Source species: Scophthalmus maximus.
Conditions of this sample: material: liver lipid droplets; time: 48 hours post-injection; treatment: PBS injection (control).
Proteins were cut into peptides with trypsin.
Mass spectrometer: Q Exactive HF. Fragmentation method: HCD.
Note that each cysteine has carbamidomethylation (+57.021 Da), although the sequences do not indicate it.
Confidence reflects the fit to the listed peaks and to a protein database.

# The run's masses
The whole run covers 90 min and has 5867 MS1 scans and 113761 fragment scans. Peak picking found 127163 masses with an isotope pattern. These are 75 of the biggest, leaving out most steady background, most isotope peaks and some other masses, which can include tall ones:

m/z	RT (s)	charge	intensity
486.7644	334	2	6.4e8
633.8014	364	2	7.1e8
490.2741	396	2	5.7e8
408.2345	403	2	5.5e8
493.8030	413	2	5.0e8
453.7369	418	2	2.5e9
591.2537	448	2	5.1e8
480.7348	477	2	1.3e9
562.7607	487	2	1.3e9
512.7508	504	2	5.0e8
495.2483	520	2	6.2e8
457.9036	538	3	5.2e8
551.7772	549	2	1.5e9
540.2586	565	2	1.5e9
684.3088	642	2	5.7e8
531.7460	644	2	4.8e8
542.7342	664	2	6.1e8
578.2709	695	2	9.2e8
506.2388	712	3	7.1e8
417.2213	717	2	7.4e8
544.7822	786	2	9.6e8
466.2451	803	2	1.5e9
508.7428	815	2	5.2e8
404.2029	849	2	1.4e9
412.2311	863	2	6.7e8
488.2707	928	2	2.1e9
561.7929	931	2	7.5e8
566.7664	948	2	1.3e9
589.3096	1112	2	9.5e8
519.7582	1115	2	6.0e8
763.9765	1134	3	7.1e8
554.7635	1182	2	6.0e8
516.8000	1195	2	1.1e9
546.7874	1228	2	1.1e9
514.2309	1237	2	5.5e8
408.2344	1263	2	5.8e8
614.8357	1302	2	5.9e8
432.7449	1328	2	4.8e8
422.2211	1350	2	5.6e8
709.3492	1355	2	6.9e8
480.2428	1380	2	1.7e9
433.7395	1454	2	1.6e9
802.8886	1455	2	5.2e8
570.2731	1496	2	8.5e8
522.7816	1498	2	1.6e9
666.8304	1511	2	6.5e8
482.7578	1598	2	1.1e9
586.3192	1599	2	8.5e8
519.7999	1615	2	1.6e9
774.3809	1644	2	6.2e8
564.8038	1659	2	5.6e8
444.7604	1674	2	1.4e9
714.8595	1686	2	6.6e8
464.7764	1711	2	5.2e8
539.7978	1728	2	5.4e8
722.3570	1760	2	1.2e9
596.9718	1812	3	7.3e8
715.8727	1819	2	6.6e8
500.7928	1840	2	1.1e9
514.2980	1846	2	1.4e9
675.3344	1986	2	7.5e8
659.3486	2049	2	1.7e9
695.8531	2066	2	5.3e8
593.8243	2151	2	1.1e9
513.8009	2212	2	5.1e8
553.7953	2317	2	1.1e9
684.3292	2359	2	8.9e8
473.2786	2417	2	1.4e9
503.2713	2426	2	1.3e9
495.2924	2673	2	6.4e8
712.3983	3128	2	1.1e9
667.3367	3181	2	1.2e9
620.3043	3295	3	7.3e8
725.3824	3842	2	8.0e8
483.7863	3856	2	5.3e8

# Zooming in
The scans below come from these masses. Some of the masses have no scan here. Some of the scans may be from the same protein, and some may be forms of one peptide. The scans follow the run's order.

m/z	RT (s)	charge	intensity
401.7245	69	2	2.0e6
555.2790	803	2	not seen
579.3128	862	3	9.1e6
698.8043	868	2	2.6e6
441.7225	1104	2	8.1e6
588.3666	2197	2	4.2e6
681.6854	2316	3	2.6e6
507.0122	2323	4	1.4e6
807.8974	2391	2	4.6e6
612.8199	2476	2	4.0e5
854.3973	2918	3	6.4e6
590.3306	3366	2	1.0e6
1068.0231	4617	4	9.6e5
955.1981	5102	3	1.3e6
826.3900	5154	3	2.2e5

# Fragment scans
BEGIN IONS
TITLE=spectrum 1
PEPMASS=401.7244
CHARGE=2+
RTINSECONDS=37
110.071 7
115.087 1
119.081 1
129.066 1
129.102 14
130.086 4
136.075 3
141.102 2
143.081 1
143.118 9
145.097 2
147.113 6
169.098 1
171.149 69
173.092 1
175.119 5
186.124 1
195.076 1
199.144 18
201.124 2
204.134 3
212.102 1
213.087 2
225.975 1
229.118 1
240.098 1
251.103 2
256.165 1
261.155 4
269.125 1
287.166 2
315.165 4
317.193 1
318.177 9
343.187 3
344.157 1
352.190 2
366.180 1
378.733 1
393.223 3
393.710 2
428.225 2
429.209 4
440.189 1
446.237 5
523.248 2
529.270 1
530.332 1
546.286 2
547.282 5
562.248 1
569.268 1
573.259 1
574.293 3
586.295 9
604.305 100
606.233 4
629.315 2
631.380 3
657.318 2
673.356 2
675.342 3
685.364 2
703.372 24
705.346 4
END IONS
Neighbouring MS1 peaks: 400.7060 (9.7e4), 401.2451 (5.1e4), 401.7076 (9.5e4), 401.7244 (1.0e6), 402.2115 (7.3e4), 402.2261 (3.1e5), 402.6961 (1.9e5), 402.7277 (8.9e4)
Assignments:
129.10  y1-H2O
130.09  y1-NH3
147.11  y1
171.15  a2
186.12  y2-H2O
199.14  b2
204.13  y2
256.17  b3
261.16  y3
318.18  y4
343.19  y8-H2O(2+)
344.16  int. GTQG
352.19  y8(2+)
429.21  y5-NH3
446.24  y5
529.27  y6-H2O
547.28  y6
586.30  y7-H2O
604.31  y7
685.36  y8-H2O
703.37  y8
Shortlist: {"VVGTQGGGK": "high"}
Source protein: Tripeptidyl-peptidase 1 (tpp1, A0A8D3DVK8)

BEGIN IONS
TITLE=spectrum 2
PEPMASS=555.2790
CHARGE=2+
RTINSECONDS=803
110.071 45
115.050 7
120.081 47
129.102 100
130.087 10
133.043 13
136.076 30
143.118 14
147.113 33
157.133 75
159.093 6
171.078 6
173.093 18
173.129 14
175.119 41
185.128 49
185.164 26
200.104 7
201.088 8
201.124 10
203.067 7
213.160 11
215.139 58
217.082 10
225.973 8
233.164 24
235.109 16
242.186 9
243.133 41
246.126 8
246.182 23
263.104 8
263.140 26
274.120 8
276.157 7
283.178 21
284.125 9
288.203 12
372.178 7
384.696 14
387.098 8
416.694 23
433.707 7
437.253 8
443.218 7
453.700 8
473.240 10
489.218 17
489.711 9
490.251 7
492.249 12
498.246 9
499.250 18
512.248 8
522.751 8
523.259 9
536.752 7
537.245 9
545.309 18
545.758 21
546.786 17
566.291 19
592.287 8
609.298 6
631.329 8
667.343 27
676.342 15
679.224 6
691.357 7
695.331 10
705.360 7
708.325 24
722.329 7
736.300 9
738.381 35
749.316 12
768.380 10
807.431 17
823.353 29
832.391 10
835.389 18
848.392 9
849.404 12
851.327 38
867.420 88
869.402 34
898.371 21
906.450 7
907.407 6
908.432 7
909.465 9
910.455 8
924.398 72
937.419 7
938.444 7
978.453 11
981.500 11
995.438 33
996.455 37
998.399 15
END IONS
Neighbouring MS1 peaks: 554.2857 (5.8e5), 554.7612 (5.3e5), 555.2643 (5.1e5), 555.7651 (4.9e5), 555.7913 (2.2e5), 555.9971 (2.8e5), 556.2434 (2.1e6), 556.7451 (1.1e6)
Assignments:
136.08  immonium Y
175.12  y1
215.14  a2
243.13  b2
372.18  b3
437.25  y3
443.22  b4
566.29  y4
667.34  y5
738.38  y6
849.40  y7-H2O
867.42  y7
978.45  y8-H2O
996.46  y8
Shortlist: {"LEEATEVYR": "high"}
Source protein: N-alpha-acetyltransferase 15 NatA auxiliary subunit (SMAX5B_019799, A0A2U9BQ63)

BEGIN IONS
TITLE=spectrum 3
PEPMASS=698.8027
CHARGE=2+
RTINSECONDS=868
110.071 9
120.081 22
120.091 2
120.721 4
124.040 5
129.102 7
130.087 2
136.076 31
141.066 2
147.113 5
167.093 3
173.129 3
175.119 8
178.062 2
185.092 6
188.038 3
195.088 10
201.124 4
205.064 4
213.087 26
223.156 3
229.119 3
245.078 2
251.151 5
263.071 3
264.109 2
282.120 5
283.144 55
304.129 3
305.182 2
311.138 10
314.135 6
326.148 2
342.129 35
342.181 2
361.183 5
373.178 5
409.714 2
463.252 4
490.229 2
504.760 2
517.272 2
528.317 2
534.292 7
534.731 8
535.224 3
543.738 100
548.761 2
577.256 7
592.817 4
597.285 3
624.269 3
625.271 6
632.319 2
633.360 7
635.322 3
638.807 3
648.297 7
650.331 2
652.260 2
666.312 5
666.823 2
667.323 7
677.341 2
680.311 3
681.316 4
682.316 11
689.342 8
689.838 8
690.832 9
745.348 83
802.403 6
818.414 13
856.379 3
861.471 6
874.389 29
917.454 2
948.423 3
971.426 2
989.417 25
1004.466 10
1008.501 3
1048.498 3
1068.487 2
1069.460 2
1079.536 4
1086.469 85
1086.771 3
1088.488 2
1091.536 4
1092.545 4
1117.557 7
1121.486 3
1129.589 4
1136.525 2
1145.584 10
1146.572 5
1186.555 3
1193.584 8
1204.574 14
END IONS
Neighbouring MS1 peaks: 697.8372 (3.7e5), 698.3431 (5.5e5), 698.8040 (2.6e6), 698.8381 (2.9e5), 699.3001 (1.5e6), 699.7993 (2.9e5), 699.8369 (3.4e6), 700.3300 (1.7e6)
Assignments:
120.08  immonium F
136.08  immonium Y
175.12  y1
185.09  int. PD-CO
213.09  int. PD
245.08  int. DE
283.14  a2
311.14  b2
342.13  int. PDE
361.18  y3
373.18  y7(2+)
490.23  y4
534.73  y10-H2O(2+)
535.22  y10-NH3(2+)
543.74  y10(2+)
577.26  y5
624.27  a5
625.27  y11(2+)
648.30  y6
652.26  b5
745.35  y7
856.38  y8-H2O
874.39  y8
989.42  y9
1086.47  y10
Shortlist: {"FYPDEPASEGER": "high"}
Source protein: Mitochondrial chaperone BCS1 (F2P81_020902, A0A6A4S1M9)
Likely interfering peptide: GM[Oxidation]GGAM[Oxidation]DLVASAGTK/2 at m/z 699.32, with y1 147.11, b2 205.06, y3 305.18, y5 463.25, y7 633.36, y9 861.47, y10 1008.50, y11 1079.54, y13 1193.58

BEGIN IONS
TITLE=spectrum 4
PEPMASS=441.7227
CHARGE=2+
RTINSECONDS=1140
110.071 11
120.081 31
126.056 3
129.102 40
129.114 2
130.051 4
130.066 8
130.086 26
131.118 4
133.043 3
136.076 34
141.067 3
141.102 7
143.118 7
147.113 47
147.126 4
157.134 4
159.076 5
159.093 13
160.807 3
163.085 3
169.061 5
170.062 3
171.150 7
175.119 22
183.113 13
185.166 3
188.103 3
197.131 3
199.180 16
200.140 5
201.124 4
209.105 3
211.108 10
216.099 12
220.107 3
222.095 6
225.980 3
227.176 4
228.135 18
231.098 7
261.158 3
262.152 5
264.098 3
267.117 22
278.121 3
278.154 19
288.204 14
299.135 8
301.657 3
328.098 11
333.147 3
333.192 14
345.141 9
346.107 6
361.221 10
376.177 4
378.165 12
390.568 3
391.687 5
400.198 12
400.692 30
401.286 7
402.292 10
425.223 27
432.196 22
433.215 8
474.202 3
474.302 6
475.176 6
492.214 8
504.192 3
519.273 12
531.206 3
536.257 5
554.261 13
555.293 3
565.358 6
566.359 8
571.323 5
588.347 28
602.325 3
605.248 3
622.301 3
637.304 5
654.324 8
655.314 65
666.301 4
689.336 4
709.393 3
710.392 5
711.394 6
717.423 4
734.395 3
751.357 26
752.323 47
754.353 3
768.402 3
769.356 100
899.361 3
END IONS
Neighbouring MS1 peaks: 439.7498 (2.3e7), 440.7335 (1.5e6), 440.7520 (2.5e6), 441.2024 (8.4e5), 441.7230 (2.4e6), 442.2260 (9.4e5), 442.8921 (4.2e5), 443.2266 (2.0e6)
Assignments:
120.08  immonium F
129.10  y1-H2O
130.09  y1-NH3
147.11  y1
188.10  int. NT-CO
200.14  a2
211.11  b2-NH3
216.10  int. NT
228.14  b2
231.10  int. TE
278.15  y2
345.14  int. NTE
376.18  y6-H2O(2+)
378.17  int. TEF
425.22  y3
433.22  p-NH3(2+)
492.21  int. NTEF
536.26  y4-H2O
554.26  y4
637.30  y5-H2O
655.31  y5
752.32  y6-NH3
769.36  y6
Shortlist: {"INTEFMK": "high"}
Source protein: Tripeptidyl-peptidase 1 (tpp1, A0A8D3DVK8)

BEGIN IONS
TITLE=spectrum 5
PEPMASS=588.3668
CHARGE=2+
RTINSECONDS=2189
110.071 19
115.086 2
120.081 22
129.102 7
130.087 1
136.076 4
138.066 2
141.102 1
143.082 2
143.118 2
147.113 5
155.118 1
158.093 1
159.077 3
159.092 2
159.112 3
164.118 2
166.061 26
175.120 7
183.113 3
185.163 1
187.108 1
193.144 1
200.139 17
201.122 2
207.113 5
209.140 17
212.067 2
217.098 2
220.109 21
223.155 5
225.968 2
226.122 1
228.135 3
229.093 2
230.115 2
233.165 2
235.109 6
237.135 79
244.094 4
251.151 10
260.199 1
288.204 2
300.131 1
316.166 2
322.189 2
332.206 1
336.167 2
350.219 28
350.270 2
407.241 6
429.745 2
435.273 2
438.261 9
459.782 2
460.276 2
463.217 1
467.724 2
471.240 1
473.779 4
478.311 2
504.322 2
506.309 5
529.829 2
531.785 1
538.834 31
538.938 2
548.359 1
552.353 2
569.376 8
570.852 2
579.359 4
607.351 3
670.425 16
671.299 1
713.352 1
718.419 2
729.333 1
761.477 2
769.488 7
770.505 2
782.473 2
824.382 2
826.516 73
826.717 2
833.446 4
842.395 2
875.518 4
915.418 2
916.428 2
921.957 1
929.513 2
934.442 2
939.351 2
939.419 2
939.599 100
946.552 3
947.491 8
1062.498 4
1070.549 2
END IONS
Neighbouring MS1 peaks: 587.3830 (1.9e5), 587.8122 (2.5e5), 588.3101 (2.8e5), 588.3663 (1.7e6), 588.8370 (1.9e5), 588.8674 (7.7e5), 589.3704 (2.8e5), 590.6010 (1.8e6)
Assignments:
110.07  immonium H
158.09  y1-NH3
175.12  y1
183.11  int. VT-H2O
201.12  int. VT
209.14  a2
223.16  int. HL-CO
237.14  b2
251.15  int. HL
288.20  y2
332.21  b3-H2O
350.22  b3
407.24  b4
478.31  a5
506.31  b5
529.83  y10-H2O(2+)
538.83  y10(2+)
552.35  y5-NH3
569.38  y5
579.36  p-H2O(2+)
607.35  b6
670.43  y6
769.49  y7
826.52  y8
939.60  y9
Shortlist: {"VHLGVTPAILR": "high"}
Source protein: Tripeptidyl-peptidase 1 (tpp1, A0A8D3DVK8)

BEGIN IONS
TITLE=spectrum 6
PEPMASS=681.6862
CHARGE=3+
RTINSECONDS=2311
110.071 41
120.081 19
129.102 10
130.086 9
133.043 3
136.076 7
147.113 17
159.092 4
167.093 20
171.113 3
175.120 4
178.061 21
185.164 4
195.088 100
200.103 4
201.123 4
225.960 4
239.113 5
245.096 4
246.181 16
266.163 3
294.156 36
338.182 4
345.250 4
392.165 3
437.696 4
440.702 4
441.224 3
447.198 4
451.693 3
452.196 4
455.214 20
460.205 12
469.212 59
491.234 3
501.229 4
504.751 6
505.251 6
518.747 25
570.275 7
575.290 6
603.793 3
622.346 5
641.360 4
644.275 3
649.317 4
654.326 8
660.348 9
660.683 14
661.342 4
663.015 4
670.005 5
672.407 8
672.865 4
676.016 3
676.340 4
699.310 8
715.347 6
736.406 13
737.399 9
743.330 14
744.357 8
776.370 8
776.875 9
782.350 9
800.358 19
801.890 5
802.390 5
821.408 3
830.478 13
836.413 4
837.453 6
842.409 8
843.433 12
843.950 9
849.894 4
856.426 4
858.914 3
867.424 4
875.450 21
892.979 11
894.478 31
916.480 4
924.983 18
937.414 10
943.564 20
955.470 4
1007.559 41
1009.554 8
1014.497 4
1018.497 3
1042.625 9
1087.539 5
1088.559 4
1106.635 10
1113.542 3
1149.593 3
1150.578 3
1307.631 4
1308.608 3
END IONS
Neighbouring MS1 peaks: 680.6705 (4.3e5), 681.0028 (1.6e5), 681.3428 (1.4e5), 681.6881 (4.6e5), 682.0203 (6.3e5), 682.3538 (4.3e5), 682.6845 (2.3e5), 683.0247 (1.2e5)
Assignments:
110.07  immonium H
120.08  immonium F
129.10  y1-H2O
130.09  y1-NH3
147.11  y1
167.09  a2
171.11  int. IG
195.09  b2
239.11  int. TH
245.10  int. PM[Oxidation]
246.18  y2
266.16  a3
294.16  b3
338.18  int. THV
345.25  y3
392.17  int. PM[Oxidation]F
441.22  b4
460.21  b8-H2O(2+)
469.21  b8(2+)
491.23  int. PM[Oxidation]FV
518.75  b9(2+)
570.28  b5
575.29  b10(2+)
603.79  b11(2+)
622.35  y11(2+)
654.33  b12(2+)
660.35  p-CH4SO(3+)
660.68  p-CH4SO(3+) isotope
672.41  y6-CH4SO
672.87  y12(2+)
676.02  p-NH3(3+)
699.31  b6
736.41  y6
737.40  y13(2+)
776.37  b14(2+)
776.88  b14(2+) isotope
782.35  b7-H2O
800.36  b7
830.48  y8-CH4SO
837.45  y7
849.89  b15(2+)
875.45  y15(2+)
892.98  y16-CH4SO(2+)
894.48  y8
916.48  y16-NH3(2+)
924.98  y16(2+)
937.41  b8
943.56  y9-CH4SO
1007.56  y9
1042.63  y10-CH4SO
1106.64  y10
1307.63  b12
Shortlist: {"GHVFEETHVIGTPM[Oxidation]FVVK": "high"}
Source protein: Tr-type G domain-containing protein (F2P81_000698, A0A6A4TP30)

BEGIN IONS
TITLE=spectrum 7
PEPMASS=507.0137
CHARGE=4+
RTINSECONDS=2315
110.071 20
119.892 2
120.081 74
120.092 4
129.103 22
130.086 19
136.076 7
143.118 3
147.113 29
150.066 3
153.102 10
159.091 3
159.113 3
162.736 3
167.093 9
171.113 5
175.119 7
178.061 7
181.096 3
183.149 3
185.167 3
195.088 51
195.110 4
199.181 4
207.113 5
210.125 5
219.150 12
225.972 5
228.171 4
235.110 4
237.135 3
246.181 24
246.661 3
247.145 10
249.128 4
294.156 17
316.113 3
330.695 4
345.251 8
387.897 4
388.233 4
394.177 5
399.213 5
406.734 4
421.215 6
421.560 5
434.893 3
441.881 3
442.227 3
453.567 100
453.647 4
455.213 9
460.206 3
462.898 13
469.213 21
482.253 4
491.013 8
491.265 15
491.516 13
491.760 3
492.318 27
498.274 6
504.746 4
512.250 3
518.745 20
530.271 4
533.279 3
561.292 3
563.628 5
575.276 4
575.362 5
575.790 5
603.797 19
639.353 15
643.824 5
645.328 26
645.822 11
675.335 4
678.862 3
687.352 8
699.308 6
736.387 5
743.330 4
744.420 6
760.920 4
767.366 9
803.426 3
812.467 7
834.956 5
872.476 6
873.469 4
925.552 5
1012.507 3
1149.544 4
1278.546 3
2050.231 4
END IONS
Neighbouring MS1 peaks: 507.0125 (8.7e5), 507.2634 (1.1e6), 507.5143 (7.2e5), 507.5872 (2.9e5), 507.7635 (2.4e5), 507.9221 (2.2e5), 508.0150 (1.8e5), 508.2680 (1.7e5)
Relative to scan 6, the neutral mass is about 18.01 Da lighter. Recurring here: scan 6's b3, b6, b8(2+), b9(2+), b11(2+), y1, y2 and y3. Moved by the same mass, divided by the ion's charge: that scan's b14(2+) to 767.37.
Assignments:
110.07  immonium H
120.08  immonium F
129.10  y1-H2O
130.09  y1-NH3
143.12  int. IG-CO
147.11  y1
153.10  int. T[Dehydrated]P-CO
167.09  a2
171.11  int. IG
181.10  int. T[Dehydrated]P
195.09  b2
219.15  int. VF-CO
228.17  y2-H2O
237.14  int. HV
246.18  y2
246.66  y4(2+)
247.15  int. VF
294.16  b3
345.25  y3
394.18  int. M[Oxidation]FV
460.21  b8-H2O(2+)
462.90  b13(3+)
469.21  b8(2+)
491.01  p-CH4SO(4+)
491.27  p-CH4SO(4+) isotope
491.52  p-CH4SO(4+) 2nd isotope
492.32  y4
518.75  b9(2+)
603.80  b11(2+)
639.35  y5
699.31  b6
767.37  b14(2+)
812.47  y8-CH4SO
925.55  y9-CH4SO
Shortlist: {"GHVFEETHVIGT[Dehydrated]PM[Oxidation]FVVK": "fairly high"}
Source protein: Tr-type G domain-containing protein (F2P81_000698, A0A6A4TP30)

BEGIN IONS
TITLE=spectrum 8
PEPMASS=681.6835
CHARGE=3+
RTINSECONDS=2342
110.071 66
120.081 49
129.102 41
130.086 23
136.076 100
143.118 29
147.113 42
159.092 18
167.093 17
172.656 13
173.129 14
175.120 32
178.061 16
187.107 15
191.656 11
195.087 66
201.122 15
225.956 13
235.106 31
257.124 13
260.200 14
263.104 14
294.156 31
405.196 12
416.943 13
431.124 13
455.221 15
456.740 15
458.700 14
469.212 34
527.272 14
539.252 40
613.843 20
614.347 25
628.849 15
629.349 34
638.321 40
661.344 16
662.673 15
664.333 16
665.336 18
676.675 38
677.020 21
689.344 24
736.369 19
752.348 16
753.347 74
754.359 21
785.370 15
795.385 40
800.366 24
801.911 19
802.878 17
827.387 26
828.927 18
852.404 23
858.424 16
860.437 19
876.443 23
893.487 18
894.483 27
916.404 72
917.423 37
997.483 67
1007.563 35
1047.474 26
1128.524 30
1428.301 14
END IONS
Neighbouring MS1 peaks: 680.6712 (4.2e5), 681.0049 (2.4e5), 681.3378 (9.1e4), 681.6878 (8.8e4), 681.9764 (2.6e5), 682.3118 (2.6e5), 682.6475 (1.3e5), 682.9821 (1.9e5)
The same precursor as scan 6. Recurring here: that scan's b2, b3, b7, b8(2+), y1, y8 and y9.
Assignments:
110.07  immonium H
120.08  immonium F
129.10  y1-H2O
130.09  y1-NH3
147.11  y1
167.09  a2
173.13  y3(2+)
195.09  b2
294.16  b3
469.21  b8(2+)
613.84  y11-NH3(2+)
614.35  y11-NH3(2+) isotope
662.67  y17(3+)
800.37  b7
801.91  y14(2+)
894.48  y8
1007.56  y9
Shortlist: {"GHVFEETHVIGTPM[Oxidation]FVVK": "high"}
Source protein: Tr-type G domain-containing protein (F2P81_000698, A0A6A4TP30)

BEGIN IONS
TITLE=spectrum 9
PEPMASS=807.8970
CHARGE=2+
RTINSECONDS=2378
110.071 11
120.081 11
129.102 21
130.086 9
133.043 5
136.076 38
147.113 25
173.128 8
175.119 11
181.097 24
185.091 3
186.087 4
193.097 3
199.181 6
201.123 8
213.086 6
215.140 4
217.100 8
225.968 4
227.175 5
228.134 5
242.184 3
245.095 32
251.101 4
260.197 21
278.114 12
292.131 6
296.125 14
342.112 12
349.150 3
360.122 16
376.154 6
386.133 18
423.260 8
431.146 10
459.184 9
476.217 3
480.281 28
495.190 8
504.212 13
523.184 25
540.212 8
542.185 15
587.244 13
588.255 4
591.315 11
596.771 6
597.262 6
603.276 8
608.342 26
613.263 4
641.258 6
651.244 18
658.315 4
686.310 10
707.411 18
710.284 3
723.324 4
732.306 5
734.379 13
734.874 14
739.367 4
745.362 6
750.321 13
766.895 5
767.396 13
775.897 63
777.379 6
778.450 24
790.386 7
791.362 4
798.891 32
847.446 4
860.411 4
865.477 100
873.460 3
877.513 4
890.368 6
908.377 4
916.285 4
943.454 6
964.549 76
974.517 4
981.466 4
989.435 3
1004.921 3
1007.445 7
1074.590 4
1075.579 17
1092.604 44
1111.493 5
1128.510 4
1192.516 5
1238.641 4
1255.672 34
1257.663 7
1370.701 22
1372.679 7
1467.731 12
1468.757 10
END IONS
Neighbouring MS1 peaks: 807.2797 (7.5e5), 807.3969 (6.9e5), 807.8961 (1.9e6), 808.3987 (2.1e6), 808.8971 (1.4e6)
Assignments:
129.10  y1-H2O
130.09  y1-NH3
136.08  immonium Y
147.11  y1
181.10  b2-CH4SO
185.09  int. PD-CO
186.09  int. QG
213.09  int. PD
217.10  a2
228.13  int. QV
242.18  y2-H2O
245.10  b2
260.20  y2
292.13  int. YQ
296.13  b3-CH4SO
342.11  b3-H2O
349.15  int. QGY
360.12  b3
423.26  y3
459.18  b4-CH4SO
480.28  y4
495.19  a4
504.21  int. PDYQ
523.18  b4
587.24  b5-CH4SO
591.32  y5-NH3
603.28  int. PDYQV
608.34  y5
651.24  b5
686.31  b6-CH4SO
707.41  y6
732.31  b6-H2O
734.38  y13(2+)
734.87  y13(2+) isotope
750.32  b6
775.90  p-CH4SO(2+)
778.45  y7
798.89  p-H2O(2+)
865.48  y8
890.37  b8-H2O
908.38  b8
943.45  b9-CH4SO
964.55  y9
989.44  b9-H2O
1007.45  b9
1074.59  y10-H2O
1075.58  y10-NH3
1092.60  y10
1192.52  b11
1238.64  y11-NH3
1255.67  y11
1370.70  y12
1467.73  y13
Shortlist: {"M[Oxidation]PDYQVSAVQGYLK": "high"}
Source protein: Tripeptidyl-peptidase 1 (tpp1, A0A8D3DVK8)

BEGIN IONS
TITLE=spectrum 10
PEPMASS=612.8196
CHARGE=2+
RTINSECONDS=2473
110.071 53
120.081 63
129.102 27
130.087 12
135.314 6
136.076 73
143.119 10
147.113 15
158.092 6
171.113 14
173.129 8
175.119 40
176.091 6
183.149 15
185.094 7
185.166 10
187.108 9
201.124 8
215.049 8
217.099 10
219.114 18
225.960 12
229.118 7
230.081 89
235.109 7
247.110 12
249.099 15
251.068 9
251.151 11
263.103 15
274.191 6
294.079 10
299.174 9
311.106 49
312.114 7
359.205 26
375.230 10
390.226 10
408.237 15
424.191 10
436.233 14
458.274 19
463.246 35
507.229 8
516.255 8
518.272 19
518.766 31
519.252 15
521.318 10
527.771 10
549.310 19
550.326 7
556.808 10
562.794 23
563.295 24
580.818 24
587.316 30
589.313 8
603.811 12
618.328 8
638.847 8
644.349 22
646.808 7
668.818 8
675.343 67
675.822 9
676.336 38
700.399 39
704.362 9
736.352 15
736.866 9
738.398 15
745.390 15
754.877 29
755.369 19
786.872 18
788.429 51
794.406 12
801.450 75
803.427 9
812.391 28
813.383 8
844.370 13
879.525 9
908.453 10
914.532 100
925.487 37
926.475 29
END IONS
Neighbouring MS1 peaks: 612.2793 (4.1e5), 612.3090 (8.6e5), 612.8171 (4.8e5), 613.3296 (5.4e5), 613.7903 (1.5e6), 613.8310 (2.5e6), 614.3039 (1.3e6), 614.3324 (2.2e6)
Assignments:
136.08  immonium Y
158.09  y1-NH3
175.12  y1
247.11  b2-CH4SO
311.11  b2
359.21  y3
424.19  b3
458.27  y4
507.23  b4-H2O
580.82  p-CH4SO(2+)
587.32  y5
603.81  p-H2O(2+)
700.40  y6
801.45  y7
914.53  y8
Shortlist: {"YM[Oxidation]ITLEVPSR": "high"}
Source protein: Mitochondrial chaperone BCS1 (F2P81_020902, A0A6A4S1M9)

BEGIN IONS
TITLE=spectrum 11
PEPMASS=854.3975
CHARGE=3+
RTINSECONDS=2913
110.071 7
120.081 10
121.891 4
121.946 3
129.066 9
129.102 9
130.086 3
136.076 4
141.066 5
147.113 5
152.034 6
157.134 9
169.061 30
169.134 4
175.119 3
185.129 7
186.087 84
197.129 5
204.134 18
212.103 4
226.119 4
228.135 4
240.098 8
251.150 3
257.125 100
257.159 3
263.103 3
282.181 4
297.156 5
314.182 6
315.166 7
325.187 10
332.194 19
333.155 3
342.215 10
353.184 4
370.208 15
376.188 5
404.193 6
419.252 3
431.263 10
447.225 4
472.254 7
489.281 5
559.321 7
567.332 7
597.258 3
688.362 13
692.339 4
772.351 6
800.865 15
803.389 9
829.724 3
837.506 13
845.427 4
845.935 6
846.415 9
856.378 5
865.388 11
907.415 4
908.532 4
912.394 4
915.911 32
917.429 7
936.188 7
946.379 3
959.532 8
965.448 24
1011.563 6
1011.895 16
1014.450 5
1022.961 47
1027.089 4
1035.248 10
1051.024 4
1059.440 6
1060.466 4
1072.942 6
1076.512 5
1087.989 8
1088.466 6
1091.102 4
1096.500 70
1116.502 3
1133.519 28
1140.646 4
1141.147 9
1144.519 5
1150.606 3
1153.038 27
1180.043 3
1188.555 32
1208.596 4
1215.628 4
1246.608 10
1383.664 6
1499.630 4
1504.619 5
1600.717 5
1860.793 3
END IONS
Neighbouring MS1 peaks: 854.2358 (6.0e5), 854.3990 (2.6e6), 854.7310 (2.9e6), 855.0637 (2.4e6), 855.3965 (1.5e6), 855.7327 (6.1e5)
Assignments:
110.07  immonium H
120.08  immonium F
129.10  y1-H2O
130.09  y1-NH3
147.11  y1
157.13  int. AL-CO
169.06  b2-NH3
185.13  int. AL
186.09  b2
204.13  y2
228.14  int. QV
240.10  b3-NH3
251.15  int. HL
257.13  b3
263.10  int. FD
314.18  y3-H2O
315.17  y3-NH3
332.19  y3
342.22  a4
353.18  b4-NH3
370.21  b4
376.19  int. LFD
431.26  y4
447.23  int. ALFD
559.32  y5
688.36  y6
692.34  y12(2+)
772.35  y13(2+)
800.87  y14(2+)
803.39  y7
856.38  y15-H2O(2+)
865.39  y15(2+)
915.91  y16(2+)
965.45  y17(2+)
1014.45  y18-NH3(2+)
1022.96  y18(2+)
1076.51  y9
1087.99  y19-NH3(2+)
1096.50  y19(2+)
1116.50  y10-NH3
1133.52  y10
1144.52  y20-NH3(2+)
1153.04  y20(2+)
1180.04  y21-NH3(2+)
1188.56  y21(2+)
1246.61  y11
1383.66  y12
1600.72  y14
Shortlist: {"GQALFDVTEGCHLGCLDEQVQGK": "high"}
Source protein: Tripeptidyl-peptidase 1 (tpp1, A0A8D3DVK8)

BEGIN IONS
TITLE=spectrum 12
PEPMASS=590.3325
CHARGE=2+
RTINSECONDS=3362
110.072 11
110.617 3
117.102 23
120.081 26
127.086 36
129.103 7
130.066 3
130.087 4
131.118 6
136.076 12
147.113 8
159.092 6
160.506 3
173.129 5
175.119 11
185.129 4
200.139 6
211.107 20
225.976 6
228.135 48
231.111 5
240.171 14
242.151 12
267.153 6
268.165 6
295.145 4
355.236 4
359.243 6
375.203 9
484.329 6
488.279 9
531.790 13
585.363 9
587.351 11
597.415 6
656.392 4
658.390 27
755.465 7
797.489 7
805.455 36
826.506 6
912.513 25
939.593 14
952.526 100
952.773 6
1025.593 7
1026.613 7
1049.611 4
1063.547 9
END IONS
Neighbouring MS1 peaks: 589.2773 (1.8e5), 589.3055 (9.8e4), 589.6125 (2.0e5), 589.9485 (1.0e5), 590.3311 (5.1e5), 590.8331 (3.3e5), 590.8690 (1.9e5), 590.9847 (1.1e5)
Assignments:
120.08  immonium F
175.12  y1
185.13  int. IA
200.14  a2
211.11  b2-NH3
228.14  b2
295.15  int. FF
359.24  y3
375.20  b3
488.28  y4
531.79  y9-H2O(2+)
587.35  y5
658.39  y6
805.46  y7
952.53  y8
Shortlist: {"VQFFAVEIAR": "high"}
Source protein: Polysaccharide biosynthesis domain containing 1 (A0A8D3C3I0)

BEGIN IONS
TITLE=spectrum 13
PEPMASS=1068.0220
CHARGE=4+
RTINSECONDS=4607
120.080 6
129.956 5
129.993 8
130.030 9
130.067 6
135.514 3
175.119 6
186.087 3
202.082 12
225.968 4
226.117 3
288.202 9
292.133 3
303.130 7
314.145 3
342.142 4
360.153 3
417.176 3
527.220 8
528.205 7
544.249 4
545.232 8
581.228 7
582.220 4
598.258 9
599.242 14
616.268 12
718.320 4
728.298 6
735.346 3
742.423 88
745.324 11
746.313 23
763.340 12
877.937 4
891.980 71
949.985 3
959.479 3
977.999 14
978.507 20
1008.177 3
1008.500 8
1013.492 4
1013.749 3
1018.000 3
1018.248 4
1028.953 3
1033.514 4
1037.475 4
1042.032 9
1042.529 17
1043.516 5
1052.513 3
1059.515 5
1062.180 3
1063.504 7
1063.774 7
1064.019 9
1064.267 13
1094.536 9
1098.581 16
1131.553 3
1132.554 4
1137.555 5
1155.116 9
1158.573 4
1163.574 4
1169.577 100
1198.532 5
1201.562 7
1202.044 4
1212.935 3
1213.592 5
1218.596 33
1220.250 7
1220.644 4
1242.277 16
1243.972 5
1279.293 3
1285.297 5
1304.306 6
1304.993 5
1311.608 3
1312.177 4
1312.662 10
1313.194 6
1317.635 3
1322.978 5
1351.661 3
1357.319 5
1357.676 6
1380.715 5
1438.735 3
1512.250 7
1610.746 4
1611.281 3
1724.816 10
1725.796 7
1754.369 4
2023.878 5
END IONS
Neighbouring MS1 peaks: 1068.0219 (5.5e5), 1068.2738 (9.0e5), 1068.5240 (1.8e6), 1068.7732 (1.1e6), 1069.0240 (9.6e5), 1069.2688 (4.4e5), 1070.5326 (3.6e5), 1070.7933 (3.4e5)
Assignments:
120.08  immonium F
175.12  y1
186.09  int. GQ
202.08  b2
226.12  int. PQ
288.20  y2
303.13  b3
314.15  int. GGQA
342.14  b4-H2O
360.15  b4
417.18  b5
527.22  b6-H2O
528.21  b6-NH3
545.23  b6
598.26  b7-H2O
599.24  b7-NH3
616.27  b7
735.35  a8
742.42  y13(2+)
745.32  b8-H2O
746.31  b8-NH3
763.34  b8
891.98  y16(2+)
978.00  y18(2+)
978.51  y18(2+) isotope
1008.18  y26(3+)
1028.95  b18-NH3(2+)
1033.51  y19-NH3(2+)
1037.48  b18(2+)
1042.03  y19(2+)
1042.53  y19(2+) isotope
1063.50  p-H2O(4+)
1063.77  p-NH3(4+)
1064.02  p-NH3(4+) isotope
1064.27  p-NH3(4+) 2nd isotope
1094.54  y28(3+)
1098.58  y20(2+)
1155.12  y21(2+)
1169.58  y30(3+)
1218.60  y31(3+)
1242.28  y32(3+)
1312.18  y23(2+)
1322.98  y35(3+)
1380.72  y24(2+)
Shortlist: {"SNTGGQAFPQCVFDHWQILQGDPSDPATRPFQVVAEIR": "high"}
Source protein: Tr-type G domain-containing protein (F2P81_000698, A0A6A4TP30)

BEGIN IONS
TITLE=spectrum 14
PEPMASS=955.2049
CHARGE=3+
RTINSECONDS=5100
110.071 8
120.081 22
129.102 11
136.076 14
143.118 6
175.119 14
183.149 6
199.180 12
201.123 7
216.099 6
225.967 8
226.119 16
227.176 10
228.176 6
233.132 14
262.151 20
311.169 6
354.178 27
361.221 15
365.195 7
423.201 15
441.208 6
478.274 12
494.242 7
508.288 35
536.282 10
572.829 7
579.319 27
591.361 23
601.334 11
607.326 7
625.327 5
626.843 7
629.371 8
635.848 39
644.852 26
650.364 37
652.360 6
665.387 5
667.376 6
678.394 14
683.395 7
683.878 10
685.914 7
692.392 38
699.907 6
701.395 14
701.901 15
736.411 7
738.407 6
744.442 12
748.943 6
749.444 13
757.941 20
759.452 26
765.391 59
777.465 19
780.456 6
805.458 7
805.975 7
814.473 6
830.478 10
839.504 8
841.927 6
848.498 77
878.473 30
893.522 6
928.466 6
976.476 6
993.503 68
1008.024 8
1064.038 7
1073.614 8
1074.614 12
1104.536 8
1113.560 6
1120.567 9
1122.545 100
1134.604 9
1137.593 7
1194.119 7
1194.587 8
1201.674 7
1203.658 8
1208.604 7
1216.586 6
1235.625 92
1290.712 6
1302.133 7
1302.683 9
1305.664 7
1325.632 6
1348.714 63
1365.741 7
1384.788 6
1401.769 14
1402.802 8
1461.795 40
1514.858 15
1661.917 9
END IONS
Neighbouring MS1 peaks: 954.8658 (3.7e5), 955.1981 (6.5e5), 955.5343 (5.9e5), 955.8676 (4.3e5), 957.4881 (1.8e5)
Assignments:
110.07  immonium H
120.08  immonium F
175.12  y1
199.18  int. LL-CO
201.12  int. LS
216.10  int. QS
226.12  int. PQ
227.18  int. LL
262.15  y2
354.18  int. PQQ
361.22  y3
365.20  b3
441.21  int. PQQS
478.27  b4
508.29  y4
579.32  y5
591.36  b5
601.33  b11(2+)
635.85  b12-H2O(2+)
644.85  b12(2+)
650.36  y6
667.38  int. PQQSII
678.39  b6
692.39  b13-H2O(2+)
701.40  b13(2+)
701.90  b13(2+) isotope
748.94  b14-H2O(2+)
749.44  b14-H2O(2+) isotope
757.94  b14(2+)
759.45  b7-H2O
765.39  y7
777.47  b7
805.98  b15-NH3(2+)
814.47  b15(2+)
830.48  b8-H2O
848.50  b8
878.47  y8
976.48  y9-NH3
993.50  y9
1008.02  y18(2+)
1073.61  b10
1074.61  b10 isotope
1104.54  y10-H2O
1122.55  y10
1201.67  b11
1235.63  y11
1348.71  y12
1401.77  b13
1461.80  y13
1514.86  b14
1661.92  y15
Shortlist: {"LNHLLSVAPQQSIILLEDIDAAFVSR picked at isotope +1": "fairly high"}
Source protein: Mitochondrial chaperone BCS1 (F2P81_020902, A0A6A4S1M9)

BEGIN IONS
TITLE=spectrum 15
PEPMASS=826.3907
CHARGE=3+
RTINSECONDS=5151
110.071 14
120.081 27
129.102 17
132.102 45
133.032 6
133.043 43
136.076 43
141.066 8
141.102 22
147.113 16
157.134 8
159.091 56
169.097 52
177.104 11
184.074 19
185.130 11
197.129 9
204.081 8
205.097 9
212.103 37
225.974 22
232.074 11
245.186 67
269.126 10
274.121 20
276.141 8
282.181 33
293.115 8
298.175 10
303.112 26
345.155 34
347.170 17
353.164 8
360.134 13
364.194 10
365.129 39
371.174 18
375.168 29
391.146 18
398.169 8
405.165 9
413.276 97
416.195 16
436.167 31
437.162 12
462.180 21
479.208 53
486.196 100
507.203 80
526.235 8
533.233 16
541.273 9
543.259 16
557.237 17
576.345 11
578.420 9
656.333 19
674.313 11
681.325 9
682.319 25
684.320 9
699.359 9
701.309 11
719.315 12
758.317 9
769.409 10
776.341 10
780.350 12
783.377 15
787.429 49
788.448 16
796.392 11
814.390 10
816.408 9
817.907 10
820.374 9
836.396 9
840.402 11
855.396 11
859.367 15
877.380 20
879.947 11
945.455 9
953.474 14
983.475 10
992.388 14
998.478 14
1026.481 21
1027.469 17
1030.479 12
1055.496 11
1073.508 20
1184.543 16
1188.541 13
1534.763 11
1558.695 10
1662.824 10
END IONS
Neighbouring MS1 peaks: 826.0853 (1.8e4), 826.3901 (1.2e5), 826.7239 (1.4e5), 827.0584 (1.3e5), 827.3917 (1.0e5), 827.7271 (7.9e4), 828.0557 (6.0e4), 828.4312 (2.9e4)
Assignments:
120.08  immonium F
132.10  y1
133.04  immonium C(cam)
136.08  immonium Y
159.09  immonium W
177.10  a2
205.10  b2
245.19  y2
282.18  int. PAL
298.18  int. PVT
303.11  int. CAA
345.16  int. TGW
365.13  b3
371.17  int. PSW
375.17  int. PNY
413.28  y4
436.17  b4
479.21  a5
486.20  int. PSWD
507.20  b5
541.27  int. PVTGW
543.26  int. PNYPA
576.35  y5
682.32  int. PSWDPV
787.43  y7
820.37  p-H2O(3+)
859.37  b8-H2O
877.38  b8
992.39  b9
Shortlist: {"GFCAAPSWDPVTGWGTPNYPALL": "high"}
Source protein: Tripeptidyl-peptidase 1 (tpp1, A0A8D3DVK8)

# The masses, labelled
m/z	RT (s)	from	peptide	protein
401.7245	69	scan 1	VVGTQGGGK	tpp1
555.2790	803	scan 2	LEEATEVYR	N-alpha-acetyltransferase 15 NatA auxiliary subunit (A0A2U9BQ63)
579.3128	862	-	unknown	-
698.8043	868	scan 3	FYPDEPASEGER	Mitochondrial chaperone BCS1 (A0A6A4S1M9)
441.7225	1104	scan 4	INTEFMK	tpp1
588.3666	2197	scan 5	VHLGVTPAILR	tpp1
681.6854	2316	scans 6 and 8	GHVFEETHVIGTPM[Oxidation]FVVK	Tr-type G domain-containing protein (A0A6A4TP30)
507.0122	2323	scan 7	GHVFEETHVIGT[Dehydrated]PM[Oxidation]FVVK	Tr-type G domain-containing protein (A0A6A4TP30)
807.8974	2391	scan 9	M[Oxidation]PDYQVSAVQGYLK	tpp1
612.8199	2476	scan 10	YM[Oxidation]ITLEVPSR	Mitochondrial chaperone BCS1 (A0A6A4S1M9)
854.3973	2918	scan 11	GQALFDVTEGCHLGCLDEQVQGK	tpp1
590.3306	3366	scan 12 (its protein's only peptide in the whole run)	VQFFAVEIAR	Polysaccharide biosynthesis domain containing 1 (A0A8D3C3I0) (rests on one peptide)
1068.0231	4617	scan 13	SNTGGQAFPQCVFDHWQILQGDPSDPATRPFQVVAEIR	Tr-type G domain-containing protein (A0A6A4TP30)
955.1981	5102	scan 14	LNHLLSVAPQQSIILLEDIDAAFVSR picked at isotope +1	Mitochondrial chaperone BCS1 (A0A6A4S1M9)
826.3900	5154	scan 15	GFCAAPSWDPVTGWGTPNYPALL	tpp1

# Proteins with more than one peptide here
- Scans 1, 4, 5, 9, 11 and 15: 6 peptides of Tripeptidyl-peptidase 1 (tpp1, A0A8D3DVK8). These scans cover residues 198-208, 261-269, 341-347, 420-433 and 515-560 of its 566 residues.
- Scans 3, 10 and 14: 3 peptides of Mitochondrial chaperone BCS1 (F2P81_020902, A0A6A4S1M9). These scans cover residues 8-17, 227-252 and 330-341 of its 844 residues.
- Scans 6, 7, 8 and 13: 2 peptides of Tr-type G domain-containing protein (F2P81_000698, A0A6A4TP30). These scans cover residues 881-898 and 915-952 of its 971 residues.